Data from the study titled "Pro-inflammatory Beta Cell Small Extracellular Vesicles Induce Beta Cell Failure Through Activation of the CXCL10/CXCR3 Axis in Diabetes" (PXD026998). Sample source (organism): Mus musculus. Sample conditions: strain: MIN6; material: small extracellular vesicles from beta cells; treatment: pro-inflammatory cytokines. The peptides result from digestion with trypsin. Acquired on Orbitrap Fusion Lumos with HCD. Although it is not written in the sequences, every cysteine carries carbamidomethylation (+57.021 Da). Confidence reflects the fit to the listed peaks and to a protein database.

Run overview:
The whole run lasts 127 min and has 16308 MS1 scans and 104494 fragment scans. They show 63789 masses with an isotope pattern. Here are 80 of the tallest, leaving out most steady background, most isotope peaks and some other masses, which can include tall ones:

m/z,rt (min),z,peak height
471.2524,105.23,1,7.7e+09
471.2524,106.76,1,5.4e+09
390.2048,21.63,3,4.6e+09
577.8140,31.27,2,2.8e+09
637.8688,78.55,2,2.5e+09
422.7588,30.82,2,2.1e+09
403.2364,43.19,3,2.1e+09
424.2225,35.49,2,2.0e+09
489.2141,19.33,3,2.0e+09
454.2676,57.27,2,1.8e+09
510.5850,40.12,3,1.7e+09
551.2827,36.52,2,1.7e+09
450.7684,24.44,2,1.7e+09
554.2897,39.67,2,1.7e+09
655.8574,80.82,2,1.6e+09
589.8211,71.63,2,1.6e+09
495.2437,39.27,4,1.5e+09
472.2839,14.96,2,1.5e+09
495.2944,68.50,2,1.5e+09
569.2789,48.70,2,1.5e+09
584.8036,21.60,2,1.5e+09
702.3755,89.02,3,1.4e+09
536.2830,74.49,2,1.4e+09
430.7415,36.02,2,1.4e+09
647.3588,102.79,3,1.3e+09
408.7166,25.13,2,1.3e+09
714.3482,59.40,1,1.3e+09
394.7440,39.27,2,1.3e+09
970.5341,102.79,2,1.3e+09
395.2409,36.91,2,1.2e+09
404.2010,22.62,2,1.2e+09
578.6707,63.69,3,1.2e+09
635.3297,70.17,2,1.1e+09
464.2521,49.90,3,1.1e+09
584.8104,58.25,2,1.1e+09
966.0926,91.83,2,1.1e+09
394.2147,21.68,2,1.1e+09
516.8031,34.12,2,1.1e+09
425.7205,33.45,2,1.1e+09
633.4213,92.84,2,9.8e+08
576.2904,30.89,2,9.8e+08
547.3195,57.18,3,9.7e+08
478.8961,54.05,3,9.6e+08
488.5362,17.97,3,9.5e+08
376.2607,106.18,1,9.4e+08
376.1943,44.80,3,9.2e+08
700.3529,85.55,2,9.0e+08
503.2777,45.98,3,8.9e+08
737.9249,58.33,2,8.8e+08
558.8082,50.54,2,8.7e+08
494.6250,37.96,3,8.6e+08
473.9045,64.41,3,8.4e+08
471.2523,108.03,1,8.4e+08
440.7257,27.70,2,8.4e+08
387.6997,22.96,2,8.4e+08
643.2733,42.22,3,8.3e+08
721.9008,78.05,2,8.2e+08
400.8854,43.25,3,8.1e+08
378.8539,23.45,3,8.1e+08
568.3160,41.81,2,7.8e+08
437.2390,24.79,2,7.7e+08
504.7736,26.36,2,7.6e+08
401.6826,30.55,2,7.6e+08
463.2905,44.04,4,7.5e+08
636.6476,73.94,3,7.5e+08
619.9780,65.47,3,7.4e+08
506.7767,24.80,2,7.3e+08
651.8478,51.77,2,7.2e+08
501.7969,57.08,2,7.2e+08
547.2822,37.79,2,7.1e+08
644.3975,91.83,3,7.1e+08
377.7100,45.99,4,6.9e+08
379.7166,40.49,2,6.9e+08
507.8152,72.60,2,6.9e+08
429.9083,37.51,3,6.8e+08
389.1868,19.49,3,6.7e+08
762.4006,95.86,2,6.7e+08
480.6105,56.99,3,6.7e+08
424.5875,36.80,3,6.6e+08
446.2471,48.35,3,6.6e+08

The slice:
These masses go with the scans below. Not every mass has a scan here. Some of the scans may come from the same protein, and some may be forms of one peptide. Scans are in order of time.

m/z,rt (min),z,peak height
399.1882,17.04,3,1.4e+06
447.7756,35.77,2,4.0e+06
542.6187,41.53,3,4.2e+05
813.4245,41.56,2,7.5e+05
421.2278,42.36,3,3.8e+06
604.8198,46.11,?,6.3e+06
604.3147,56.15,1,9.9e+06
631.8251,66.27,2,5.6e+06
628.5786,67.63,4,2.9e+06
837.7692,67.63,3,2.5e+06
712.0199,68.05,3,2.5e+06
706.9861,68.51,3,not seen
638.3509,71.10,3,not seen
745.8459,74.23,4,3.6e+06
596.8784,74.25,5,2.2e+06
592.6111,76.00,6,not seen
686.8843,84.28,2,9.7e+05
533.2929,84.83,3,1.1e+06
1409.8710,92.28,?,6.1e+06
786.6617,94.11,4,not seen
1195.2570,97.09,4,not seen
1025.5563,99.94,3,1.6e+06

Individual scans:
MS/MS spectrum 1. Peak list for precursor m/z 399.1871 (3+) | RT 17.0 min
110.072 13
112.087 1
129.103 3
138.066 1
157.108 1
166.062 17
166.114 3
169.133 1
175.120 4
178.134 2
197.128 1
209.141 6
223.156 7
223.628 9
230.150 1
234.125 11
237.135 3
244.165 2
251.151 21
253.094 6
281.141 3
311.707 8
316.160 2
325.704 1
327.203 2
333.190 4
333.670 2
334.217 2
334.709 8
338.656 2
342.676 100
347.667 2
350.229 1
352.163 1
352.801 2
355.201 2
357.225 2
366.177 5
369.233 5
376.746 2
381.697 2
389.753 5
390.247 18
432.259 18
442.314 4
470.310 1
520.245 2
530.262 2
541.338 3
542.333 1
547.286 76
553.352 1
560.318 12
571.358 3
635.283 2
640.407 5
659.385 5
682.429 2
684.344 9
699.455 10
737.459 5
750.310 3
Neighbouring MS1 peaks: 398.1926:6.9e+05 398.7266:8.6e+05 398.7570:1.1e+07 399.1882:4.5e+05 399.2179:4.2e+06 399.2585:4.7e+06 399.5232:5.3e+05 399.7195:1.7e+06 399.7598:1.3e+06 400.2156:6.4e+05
Proposed sequence: TRFDDDDRR, 90%
Protein: Lupus La protein homolog (Ssb, P32067)
Peak labels: y1 = 175.12; y2^2 = 166.11; y3^2 = 223.63; y4^2 = 281.14; y5^2 = 338.66; b5 = 635.28; b6 = 750.31; y1-18 = 157.11; immonium R-17 = 112.09
Further peaks fit a co-eluting peptide: IHDVTGR (2+), giving b2 = 251.15; y3 = 333.19; b3 = 366.18; y4 = 432.26; y5 = 547.29; y6 = 684.34

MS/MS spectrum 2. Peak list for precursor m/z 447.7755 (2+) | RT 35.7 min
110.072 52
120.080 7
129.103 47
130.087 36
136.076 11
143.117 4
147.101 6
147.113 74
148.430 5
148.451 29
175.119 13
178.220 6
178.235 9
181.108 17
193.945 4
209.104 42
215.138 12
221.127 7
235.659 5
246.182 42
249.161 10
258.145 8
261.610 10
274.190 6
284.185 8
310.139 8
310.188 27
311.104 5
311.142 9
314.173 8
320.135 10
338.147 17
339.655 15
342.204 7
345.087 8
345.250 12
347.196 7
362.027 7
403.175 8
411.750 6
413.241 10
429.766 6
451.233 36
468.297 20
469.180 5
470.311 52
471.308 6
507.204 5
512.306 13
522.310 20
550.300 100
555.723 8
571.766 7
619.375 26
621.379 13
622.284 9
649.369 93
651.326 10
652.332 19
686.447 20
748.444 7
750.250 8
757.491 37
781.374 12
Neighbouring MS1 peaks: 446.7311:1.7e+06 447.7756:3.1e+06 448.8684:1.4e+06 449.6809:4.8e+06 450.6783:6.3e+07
Proposed sequence: HAELVVVK, 99%
Peak labels: y1 = 147.11; y2 = 246.18; y3 = 345.25; y6 = 686.45; y7 = 757.49; b2 = 209.10; b3 = 338.15; b4 = 451.23; b5 = 550.30; b6 = 649.37; b7 = 748.44; y1-18 = 129.10; y1-17 = 130.09; b3-18 = 320.14; a2 = 181.11; a6 = 621.38; int(AEL) = 314.17; int(ELV) = 342.20; int(AELV) = 413.24; immonium H = 110.07

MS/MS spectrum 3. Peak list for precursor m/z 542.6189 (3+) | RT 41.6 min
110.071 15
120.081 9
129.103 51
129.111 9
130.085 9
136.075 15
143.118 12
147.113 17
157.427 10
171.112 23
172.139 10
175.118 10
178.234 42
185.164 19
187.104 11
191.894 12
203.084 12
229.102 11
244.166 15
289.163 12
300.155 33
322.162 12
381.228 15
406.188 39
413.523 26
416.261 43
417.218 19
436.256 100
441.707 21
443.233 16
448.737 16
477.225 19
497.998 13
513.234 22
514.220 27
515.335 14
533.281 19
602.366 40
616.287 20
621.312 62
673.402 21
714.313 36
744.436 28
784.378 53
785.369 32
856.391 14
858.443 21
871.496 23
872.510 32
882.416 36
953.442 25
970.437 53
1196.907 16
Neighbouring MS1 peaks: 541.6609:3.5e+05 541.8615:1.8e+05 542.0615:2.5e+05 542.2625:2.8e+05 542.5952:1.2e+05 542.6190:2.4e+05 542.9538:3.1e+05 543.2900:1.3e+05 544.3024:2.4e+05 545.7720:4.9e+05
Proposed sequence: [+42.0106]-ASQNRDPAAASVAAVR, 99%
Protein: Ubiquitin-conjugating enzyme E2 C (Ube2c, Q9D1C1)
Peak labels: y1 = 175.12; y4 = 416.26; y5 = 515.34; y6 = 602.37; y7 = 673.40; y8 = 744.44; b6 = 714.31; b7^2 = 406.19; b8 = 882.42; b8^2 = 441.71; b9 = 953.44; b9^2 = 477.23

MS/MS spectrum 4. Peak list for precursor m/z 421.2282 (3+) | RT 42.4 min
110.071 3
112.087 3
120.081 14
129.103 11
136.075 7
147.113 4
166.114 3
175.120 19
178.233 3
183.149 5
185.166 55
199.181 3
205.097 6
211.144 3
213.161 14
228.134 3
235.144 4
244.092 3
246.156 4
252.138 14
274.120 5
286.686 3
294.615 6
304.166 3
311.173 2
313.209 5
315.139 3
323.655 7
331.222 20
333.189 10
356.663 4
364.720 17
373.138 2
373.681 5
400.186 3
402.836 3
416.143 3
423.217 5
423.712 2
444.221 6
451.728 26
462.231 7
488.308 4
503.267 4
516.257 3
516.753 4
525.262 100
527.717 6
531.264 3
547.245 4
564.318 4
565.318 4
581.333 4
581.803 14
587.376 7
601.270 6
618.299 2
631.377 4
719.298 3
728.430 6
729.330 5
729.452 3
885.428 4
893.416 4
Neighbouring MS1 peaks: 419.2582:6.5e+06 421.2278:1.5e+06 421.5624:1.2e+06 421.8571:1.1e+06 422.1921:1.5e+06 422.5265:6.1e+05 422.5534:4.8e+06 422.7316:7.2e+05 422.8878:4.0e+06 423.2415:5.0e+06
Proposed sequence: VIFGVQDGDRR, 99%
Peak labels: y1 = 175.12; y2 = 331.22; y2^2 = 166.11; y4 = 503.27; y4^2 = 252.14; y5 = 618.30; y6^2 = 373.68; y7^2 = 423.22; y8^2 = 451.73; y9^2 = 525.26; y10^2 = 581.80; b2 = 213.16; y2-18 = 313.21; y5-17 = 601.27; y6-17 = 729.33; y8-17 = 885.43; y9-18^2 = 516.26; y9-17^2 = 516.75; a2 = 185.17; int(FG) = 205.10; int(VQ) = 228.13; int(QD) = 244.09; int(FGV) = 304.17; int(GVQD) = 400.19; int(QDGD) = 416.14; immonium R-17 = 112.09; immonium F = 120.08

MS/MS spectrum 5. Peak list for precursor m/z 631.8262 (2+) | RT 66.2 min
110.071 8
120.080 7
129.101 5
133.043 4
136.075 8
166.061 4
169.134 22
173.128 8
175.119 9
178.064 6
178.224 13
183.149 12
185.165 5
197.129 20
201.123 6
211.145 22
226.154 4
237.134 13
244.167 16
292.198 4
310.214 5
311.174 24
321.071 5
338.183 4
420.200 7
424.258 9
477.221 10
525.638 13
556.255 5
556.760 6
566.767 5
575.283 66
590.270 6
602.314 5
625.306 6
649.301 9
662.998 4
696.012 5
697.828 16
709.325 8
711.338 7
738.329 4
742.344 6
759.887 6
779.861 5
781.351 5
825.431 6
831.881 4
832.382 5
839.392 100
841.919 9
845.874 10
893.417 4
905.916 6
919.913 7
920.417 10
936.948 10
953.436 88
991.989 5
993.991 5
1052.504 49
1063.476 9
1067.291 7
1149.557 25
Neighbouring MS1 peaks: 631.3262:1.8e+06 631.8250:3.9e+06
Proposed sequence: IPVNPMCIYR, 99%
Peak labels: y1 = 175.12; y2 = 338.18; y5 = 742.34; y6 = 839.39; y6^2 = 420.20; y7 = 953.44; y7^2 = 477.22; y8 = 1052.50; y9 = 1149.56; y9^2 = 575.28; b2 = 211.15; b3 = 310.21; b4 = 424.26; y9-17^2 = 566.77; a2 = 183.15; int(PV-28) = 169.13; int(PV) = 197.13; int(PVN) = 311.17; immonium C(cam) = 133.04; immonium Y = 136.08

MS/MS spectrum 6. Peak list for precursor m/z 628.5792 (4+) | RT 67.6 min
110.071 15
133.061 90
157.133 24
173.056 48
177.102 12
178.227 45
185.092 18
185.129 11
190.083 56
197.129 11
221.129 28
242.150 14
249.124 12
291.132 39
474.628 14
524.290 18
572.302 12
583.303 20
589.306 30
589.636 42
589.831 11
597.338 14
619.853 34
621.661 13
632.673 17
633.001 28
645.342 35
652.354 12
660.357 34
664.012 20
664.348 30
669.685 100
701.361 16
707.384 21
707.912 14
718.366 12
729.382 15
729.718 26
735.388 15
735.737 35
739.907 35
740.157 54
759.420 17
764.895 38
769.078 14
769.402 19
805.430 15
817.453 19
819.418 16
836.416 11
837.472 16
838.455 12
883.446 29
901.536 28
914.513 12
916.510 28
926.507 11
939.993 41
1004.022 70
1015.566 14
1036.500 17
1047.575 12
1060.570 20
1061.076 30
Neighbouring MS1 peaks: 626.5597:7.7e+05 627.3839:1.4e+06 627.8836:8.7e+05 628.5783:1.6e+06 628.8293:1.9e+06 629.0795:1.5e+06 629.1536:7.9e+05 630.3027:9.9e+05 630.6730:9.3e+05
Proposed sequence: GFQHLLHTLNQPNHQLQLTTGN, 99%
Peak labels: y1 = 133.06; y2 = 190.08; y3 = 291.13; b5 = 583.30; b9 = 1047.58; b9^2 = 524.29; b11^2 = 645.34; b14^2 = 819.42; b15^2 = 883.45; b15^3 = 589.31; b16^2 = 939.99; b17^2 = 1004.02; b17^3 = 669.69; b18^2 = 1060.57; b18^3 = 707.38; y2-17 = 173.06; y7-17 = 729.38; b10-18^2 = 572.30; a2 = 177.10; int(QL) = 242.15; int(PNHQLQ) = 718.37; immonium H = 110.07; b15^3 M+1 = 589.64; b18^2 M+1 = 1061.08

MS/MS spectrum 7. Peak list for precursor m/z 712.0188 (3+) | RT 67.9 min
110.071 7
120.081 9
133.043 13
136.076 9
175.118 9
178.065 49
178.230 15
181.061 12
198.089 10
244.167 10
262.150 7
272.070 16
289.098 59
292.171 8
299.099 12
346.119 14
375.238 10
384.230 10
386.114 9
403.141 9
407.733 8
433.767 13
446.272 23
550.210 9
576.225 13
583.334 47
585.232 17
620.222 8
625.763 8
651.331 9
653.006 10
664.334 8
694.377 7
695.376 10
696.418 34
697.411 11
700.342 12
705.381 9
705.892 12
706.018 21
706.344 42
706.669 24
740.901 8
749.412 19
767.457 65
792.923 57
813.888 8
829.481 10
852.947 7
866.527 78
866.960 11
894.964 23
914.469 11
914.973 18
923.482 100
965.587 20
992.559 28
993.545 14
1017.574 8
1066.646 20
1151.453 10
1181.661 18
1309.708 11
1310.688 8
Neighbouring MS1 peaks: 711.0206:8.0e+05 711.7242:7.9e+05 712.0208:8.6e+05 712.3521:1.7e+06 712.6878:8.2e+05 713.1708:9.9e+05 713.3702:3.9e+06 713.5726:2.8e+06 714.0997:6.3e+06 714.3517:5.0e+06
Proposed sequence: CQGGFSSTQDTVVALHALSR, 99%
Peak labels: y1 = 175.12; y2 = 262.15; y3 = 375.24; y4 = 446.27; y5 = 583.33; y5^2 = 292.17; y6 = 696.42; y7 = 767.46; y7^2 = 384.23; y8 = 866.53; y8^2 = 433.77; y9 = 965.59; y10 = 1066.65; y11 = 1181.66; y12 = 1309.71; y13^2 = 705.89; y14^2 = 749.41; y15^2 = 792.92; y17^2 = 894.96; y18^2 = 923.48; b2 = 289.10; b3 = 346.12; b4 = 403.14; b5 = 550.21; y14-17^2 = 740.90; y18-18^2 = 914.47; y18-17^2 = 914.97; b2-17 = 272.07; b4-17 = 386.11; b6-17 = 620.22; b11-18 = 1151.45; a1 = 133.04; prec-18^3 = 706.02; prec-17^3 = 706.34; immonium H = 110.07; immonium F = 120.08

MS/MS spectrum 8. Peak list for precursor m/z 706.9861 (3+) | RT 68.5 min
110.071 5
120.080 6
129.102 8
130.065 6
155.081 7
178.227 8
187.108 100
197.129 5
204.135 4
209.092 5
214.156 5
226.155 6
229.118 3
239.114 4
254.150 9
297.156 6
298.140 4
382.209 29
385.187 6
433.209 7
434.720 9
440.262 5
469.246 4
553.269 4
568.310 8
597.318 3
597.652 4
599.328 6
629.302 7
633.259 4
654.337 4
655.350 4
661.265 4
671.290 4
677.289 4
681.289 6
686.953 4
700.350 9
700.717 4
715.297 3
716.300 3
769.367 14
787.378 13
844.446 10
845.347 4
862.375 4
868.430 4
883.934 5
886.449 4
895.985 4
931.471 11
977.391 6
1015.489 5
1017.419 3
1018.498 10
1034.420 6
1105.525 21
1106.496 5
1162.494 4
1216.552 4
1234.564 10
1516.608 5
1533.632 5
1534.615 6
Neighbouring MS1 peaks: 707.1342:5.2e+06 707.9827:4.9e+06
Proposed sequence: VGFEWNEDGAGTNSSPGVQPA, 90%
Peak labels: y2 = 187.11; y6 = 568.31; y7 = 655.35; b4 = 433.21; b7 = 862.38; b8 = 977.39; b9 = 1034.42; b11 = 1162.49; y3-18 = 297.16; y3-17 = 298.14; b6-17 = 716.30; b7-17 = 845.35; b15-18 = 1533.63; b15-17 = 1534.62; a2 = 129.10; int(PGV) = 254.15; int(PGVQ) = 382.21; immonium F = 120.08

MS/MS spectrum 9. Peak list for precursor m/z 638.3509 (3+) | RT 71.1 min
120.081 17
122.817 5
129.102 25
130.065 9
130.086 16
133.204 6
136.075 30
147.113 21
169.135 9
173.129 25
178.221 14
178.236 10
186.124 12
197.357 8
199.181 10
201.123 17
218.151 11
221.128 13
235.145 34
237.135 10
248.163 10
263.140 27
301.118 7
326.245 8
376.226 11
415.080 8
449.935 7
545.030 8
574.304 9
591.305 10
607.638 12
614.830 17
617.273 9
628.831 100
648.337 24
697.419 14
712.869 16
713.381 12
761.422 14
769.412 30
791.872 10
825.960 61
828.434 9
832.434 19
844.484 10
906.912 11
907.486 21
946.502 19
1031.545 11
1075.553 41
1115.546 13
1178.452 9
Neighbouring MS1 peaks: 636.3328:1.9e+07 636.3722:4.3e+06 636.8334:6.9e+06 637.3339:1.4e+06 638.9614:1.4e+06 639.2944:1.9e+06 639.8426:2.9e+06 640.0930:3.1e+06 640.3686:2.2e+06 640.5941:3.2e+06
Proposed sequence: VYLLYRPGHYDILYK, 90%
Protein: Ubiquitin thioesterase OTUB1 (Otub1, Q7TQI3)
Peak labels: y1 = 147.11; y11^2 = 712.87; y12^2 = 769.41; y13^2 = 825.96; y14^2 = 907.49; b2 = 263.14; b3 = 376.23; y1-18 = 129.10; y1-17 = 130.09; a2 = 235.15; immonium Y = 136.08

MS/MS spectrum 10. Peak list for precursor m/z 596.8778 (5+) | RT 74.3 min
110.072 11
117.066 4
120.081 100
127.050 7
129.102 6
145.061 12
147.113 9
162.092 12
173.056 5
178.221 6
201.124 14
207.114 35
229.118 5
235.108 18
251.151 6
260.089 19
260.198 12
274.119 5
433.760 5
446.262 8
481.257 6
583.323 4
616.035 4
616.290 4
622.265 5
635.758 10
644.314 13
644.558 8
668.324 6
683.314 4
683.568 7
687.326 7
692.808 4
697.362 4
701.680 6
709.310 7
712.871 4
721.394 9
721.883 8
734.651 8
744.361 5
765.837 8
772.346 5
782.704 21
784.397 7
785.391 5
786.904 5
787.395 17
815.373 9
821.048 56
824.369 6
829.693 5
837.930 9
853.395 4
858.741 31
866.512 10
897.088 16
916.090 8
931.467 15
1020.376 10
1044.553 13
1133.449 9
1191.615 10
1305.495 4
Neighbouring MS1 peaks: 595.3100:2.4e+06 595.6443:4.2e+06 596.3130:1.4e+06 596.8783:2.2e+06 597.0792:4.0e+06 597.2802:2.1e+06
Proposed sequence: FSGDLDDQTCREDLHFLFSNHGEIK, 99%
Protein: Lupus La protein homolog (Ssb, P32067)
Peak labels: y1 = 147.11; y2 = 260.20; y4 = 446.26; y5 = 583.32; y6 = 697.36; y7 = 784.40; y8 = 931.47; y9 = 1044.55; y10 = 1191.62; y12^2 = 721.39; y12^3 = 481.26; y17^3 = 701.68; y18^3 = 744.36; y19^3 = 782.70; y20^3 = 821.05; y21^3 = 858.74; y22^3 = 897.09; y23^3 = 916.09; b2 = 235.11; y1-18 = 129.10; y12-17^2 = 712.87; b3-18 = 274.12; a2 = 207.11; int(SG-28) = 117.07; int(SG-18) = 127.05; int(SG) = 145.06; int(GD) = 173.06; int(DL-28) = 201.12; int(DL) = 229.12; int(LH) = 251.15; int(SGD) = 260.09; immonium H = 110.07; immonium F = 120.08

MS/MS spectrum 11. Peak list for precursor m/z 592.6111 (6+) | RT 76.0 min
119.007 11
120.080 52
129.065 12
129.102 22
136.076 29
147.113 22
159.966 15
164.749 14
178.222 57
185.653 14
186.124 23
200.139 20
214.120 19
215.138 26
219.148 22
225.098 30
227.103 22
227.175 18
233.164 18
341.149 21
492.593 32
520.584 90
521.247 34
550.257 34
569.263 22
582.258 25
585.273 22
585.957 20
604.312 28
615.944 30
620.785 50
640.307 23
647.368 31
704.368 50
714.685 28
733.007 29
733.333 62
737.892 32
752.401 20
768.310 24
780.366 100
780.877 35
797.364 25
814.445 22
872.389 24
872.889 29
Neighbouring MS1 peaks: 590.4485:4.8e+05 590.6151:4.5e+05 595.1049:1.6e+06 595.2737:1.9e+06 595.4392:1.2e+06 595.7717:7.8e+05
Proposed sequence: unassigned

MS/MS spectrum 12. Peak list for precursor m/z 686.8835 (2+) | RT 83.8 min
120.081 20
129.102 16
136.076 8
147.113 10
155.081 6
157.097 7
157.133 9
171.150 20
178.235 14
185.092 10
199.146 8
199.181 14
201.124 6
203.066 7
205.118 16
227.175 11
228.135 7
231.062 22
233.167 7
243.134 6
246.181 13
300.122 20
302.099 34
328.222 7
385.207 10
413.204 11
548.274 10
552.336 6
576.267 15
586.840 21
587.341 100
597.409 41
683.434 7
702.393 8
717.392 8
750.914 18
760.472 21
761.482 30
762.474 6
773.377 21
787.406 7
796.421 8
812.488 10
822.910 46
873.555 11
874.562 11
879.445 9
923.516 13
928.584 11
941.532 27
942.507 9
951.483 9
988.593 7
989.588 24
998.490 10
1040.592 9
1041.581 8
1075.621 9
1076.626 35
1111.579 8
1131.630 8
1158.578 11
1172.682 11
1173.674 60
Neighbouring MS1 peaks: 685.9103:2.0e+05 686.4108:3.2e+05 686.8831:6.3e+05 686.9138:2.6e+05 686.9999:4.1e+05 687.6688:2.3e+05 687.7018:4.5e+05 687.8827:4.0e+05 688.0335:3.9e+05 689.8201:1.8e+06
Proposed sequence: IITILEEEVQVS, 85%
Peak labels: y2 = 205.12; b2 = 227.18; b3 = 328.22; b6 = 683.43; b7 = 812.49; b8 = 941.53; b9 = 1040.59; b8-18 = 923.52; a2 = 199.18

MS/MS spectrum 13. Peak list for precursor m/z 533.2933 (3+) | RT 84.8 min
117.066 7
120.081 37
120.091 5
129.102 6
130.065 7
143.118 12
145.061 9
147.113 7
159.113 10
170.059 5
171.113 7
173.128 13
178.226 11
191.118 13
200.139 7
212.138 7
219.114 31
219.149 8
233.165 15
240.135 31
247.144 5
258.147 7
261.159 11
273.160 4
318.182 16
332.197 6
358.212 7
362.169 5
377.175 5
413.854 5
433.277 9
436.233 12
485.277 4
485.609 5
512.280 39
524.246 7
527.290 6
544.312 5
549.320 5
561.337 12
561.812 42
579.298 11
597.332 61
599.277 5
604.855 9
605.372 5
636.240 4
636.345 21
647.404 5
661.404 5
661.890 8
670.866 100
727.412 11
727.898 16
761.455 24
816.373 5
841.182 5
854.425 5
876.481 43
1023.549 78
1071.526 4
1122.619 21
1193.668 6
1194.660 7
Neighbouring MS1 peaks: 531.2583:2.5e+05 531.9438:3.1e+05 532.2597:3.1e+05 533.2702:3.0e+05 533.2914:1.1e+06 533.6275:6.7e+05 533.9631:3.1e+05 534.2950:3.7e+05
Proposed sequence: GSIFAVFDSIQSAKK, 99%
Protein: Lupus La protein homolog (Ssb, P32067)
Peak labels: y1 = 147.11; y4 = 433.28; y5 = 561.34; y7 = 761.46; y8 = 876.48; y9 = 1023.55; y9^2 = 512.28; y10 = 1122.62; y10^2 = 561.81; y11 = 1193.67; y11^2 = 597.33; y12^2 = 670.87; y13^2 = 727.41; y13^3 = 485.28; b2 = 145.06; b3 = 258.15; y1-18 = 129.10; y5-17 = 544.31; b3-18 = 240.14; a2 = 117.07; prec-18^3 = 527.29; int(AV-28) = 143.12; int(AV) = 171.11; int(FA-28) = 191.12; int(AK) = 200.14; int(FA) = 219.11; int(VF-28) = 219.15; int(IF-28) = 233.17; int(VF) = 247.14; int(IF) = 261.16; int(FAV) = 318.18; int(IFA) = 332.20; immonium F = 120.08; y13^3 M+1 = 485.61; y11 M+1 = 1194.66

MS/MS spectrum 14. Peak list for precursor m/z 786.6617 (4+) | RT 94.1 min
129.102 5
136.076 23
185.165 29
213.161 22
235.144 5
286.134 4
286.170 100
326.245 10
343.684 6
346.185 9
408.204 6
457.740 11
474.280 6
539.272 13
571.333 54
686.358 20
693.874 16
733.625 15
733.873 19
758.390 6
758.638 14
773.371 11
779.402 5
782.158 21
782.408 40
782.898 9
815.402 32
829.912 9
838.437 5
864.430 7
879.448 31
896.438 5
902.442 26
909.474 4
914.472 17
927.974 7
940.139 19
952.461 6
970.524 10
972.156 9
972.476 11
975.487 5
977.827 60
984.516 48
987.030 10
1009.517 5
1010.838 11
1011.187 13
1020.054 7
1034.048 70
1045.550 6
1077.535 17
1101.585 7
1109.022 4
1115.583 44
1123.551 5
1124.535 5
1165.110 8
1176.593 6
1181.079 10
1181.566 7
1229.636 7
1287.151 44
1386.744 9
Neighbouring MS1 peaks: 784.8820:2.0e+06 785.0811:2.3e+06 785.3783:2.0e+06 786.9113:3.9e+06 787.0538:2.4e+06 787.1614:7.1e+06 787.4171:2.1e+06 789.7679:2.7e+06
Proposed sequence: IVLLDESFHPLNELVPLVYVEDPKGNR + a calcium ion in place of two protons (+37.947 Da) (site open), 90%
Peak labels: y3 = 346.19; y4 = 474.28; y5 = 571.33; y5^2 = 286.17; y6 = 686.36; y6^2 = 343.68; y7 = 815.40; y7^2 = 408.20; y8 = 914.47; y8^2 = 457.74; y9 = 1077.54; y9^2 = 539.27; y12 = 1386.74; y12^2 = 693.87; y23^3 = 902.44; y24^3 = 940.14; y25^3 = 977.83; y25^4 = 733.63; y26^4 = 758.39; b2 = 213.16; b3 = 326.25; b13^2 = 773.37; b14^2 = 829.91; b15^2 = 879.45; b16^2 = 927.97; b17^2 = 984.52; b18^2 = 1034.05; b19^2 = 1115.58; b20^2 = 1165.11; b21^2 = 1229.64; b22^2 = 1287.15; a2 = 185.17; prec-18^4 = 782.16; prec-17^4 = 782.41; immonium Y = 136.08; y25^4 M+1 = 733.87; y26^4 M+1 = 758.64

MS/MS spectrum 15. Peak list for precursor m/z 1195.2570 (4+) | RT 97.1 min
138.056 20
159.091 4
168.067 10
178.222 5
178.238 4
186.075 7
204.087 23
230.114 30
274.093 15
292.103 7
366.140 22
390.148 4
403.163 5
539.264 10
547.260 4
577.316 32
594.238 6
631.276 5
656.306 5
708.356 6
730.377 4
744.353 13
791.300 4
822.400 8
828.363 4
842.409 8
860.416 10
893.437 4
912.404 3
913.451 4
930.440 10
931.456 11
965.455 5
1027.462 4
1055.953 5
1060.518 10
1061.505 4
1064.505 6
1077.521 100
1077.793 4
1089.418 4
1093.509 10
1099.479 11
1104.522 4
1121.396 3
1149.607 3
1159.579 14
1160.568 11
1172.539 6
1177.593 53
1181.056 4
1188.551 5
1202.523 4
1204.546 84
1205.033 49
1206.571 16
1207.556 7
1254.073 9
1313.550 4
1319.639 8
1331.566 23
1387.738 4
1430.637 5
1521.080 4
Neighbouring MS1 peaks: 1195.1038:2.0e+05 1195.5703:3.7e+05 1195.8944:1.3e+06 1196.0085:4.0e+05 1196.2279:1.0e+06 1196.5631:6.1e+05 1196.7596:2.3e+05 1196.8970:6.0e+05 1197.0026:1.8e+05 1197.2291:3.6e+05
Proposed sequence: DTWVELWPEAEECQDEENQKQCEDLANFTENM[+15.9949]VVFGCPN selected as M+1, 50%
Peak labels: y2 = 230.11; y3 = 390.15; y5 = 594.24; b3 = 403.16; b5 = 631.28; b6 = 744.35; b7 = 930.44; immonium W = 159.09

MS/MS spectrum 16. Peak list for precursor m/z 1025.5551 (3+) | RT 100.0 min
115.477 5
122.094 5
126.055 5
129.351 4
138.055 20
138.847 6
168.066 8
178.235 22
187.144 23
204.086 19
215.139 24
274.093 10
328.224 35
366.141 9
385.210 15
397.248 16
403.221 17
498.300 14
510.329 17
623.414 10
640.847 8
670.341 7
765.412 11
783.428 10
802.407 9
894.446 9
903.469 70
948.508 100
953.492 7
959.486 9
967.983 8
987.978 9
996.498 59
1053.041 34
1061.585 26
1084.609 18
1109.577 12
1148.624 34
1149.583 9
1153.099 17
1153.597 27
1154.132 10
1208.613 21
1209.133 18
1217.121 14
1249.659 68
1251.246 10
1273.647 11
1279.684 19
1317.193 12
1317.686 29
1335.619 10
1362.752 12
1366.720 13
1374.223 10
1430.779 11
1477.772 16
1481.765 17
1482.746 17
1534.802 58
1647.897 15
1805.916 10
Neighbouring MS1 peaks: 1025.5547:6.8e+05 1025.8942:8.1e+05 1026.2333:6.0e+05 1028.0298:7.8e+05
Proposed sequence: TILLSIQ[+0.9840]SLLGEPNIDSPLNTHAAELWK, 75% / TILLSIQSLLGEPNIDSPLNTHAAELWK selected as M+1, 10%
The extra dalton could be deamidation or an isotope peak.
Protein: Ubiquitin-conjugating enzyme E2 C (Ube2c, Q9D1C1)
Peak labels for the first candidate: y11 = 1279.68; y12 = 1366.72; y13 = 1481.77; y16 = 1805.92; y16^2 = 903.47; y17^2 = 967.98; y18^2 = 996.50; y19^2 = 1053.04; y20^2 = 1109.58; y21^2 = 1153.10; y24^2 = 1317.69; y25^2 = 1374.22; y26^2 = 1430.78; b2 = 215.14; b3 = 328.22; y16-18^2 = 894.45; y17-17^2 = 959.49; y18-17^2 = 987.98; y22-18^2 = 1208.61; b5-18 = 510.33; b6-18 = 623.41; b26-18^2 = 1362.75; a2 = 187.14; int(AAEL) = 385.21; y21^2 M+1 = 1153.60

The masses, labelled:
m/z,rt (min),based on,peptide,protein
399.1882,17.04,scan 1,TRFDDDDRR,Ssb
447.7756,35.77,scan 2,HAELVVVK,-
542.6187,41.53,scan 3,[+42.0106]-ASQNRDPAAASVAAVR,Ube2c
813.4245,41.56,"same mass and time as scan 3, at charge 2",[+42.0106]-ASQNRDPAAASVAAVR,Ube2c
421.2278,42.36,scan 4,VIFGVQDGDRR,-
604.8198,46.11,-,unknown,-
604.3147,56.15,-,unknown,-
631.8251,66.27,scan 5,IPVNPMCIYR,-
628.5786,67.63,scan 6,GFQHLLHTLNQPNHQLQLTTGN,-
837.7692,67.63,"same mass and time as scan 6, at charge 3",GFQHLLHTLNQPNHQLQLTTGN,-
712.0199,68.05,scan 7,CQGGFSSTQDTVVALHALSR,-
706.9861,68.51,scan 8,VGFEWNEDGAGTNSSPGVQPA,-
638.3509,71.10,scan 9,VYLLYRPGHYDILYK,Otub1
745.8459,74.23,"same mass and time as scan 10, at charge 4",FSGDLDDQTCREDLHFLFSNHGEIK,Ssb
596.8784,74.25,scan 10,FSGDLDDQTCREDLHFLFSNHGEIK,Ssb
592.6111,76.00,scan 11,unknown,-
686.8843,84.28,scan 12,IITILEEEVQVS,-
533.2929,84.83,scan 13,GSIFAVFDSIQSAKK,Ssb
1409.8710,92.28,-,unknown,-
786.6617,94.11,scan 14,"IVLLDESFHPLNELVPLVYVEDPKGNR, carrying a calcium ion in place of two protons (+37.947 Da) at an undetermined site",-
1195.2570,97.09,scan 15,DTWVELWPEAEECQDEENQKQCEDLANFTENM[+15.9949]VVFGCPN selected as M+1 (uncertain),-
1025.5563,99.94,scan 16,TILLSIQ[+0.9840]SLLGEPNIDSPLNTHAAELWK (uncertain),Ube2c

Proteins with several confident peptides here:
- Scans 1, 10 and 13: 3 peptides of Lupus La protein homolog (Ssb, P32067). These scans cover residues 152-166, 235-259 and 377-385 of its 415 residues.
- Scans 3 and 16: 2 peptides of Ubiquitin-conjugating enzyme E2 C (Ube2c, Q9D1C1). These scans cover residues 2-17 and 130-157 of its 179 residues.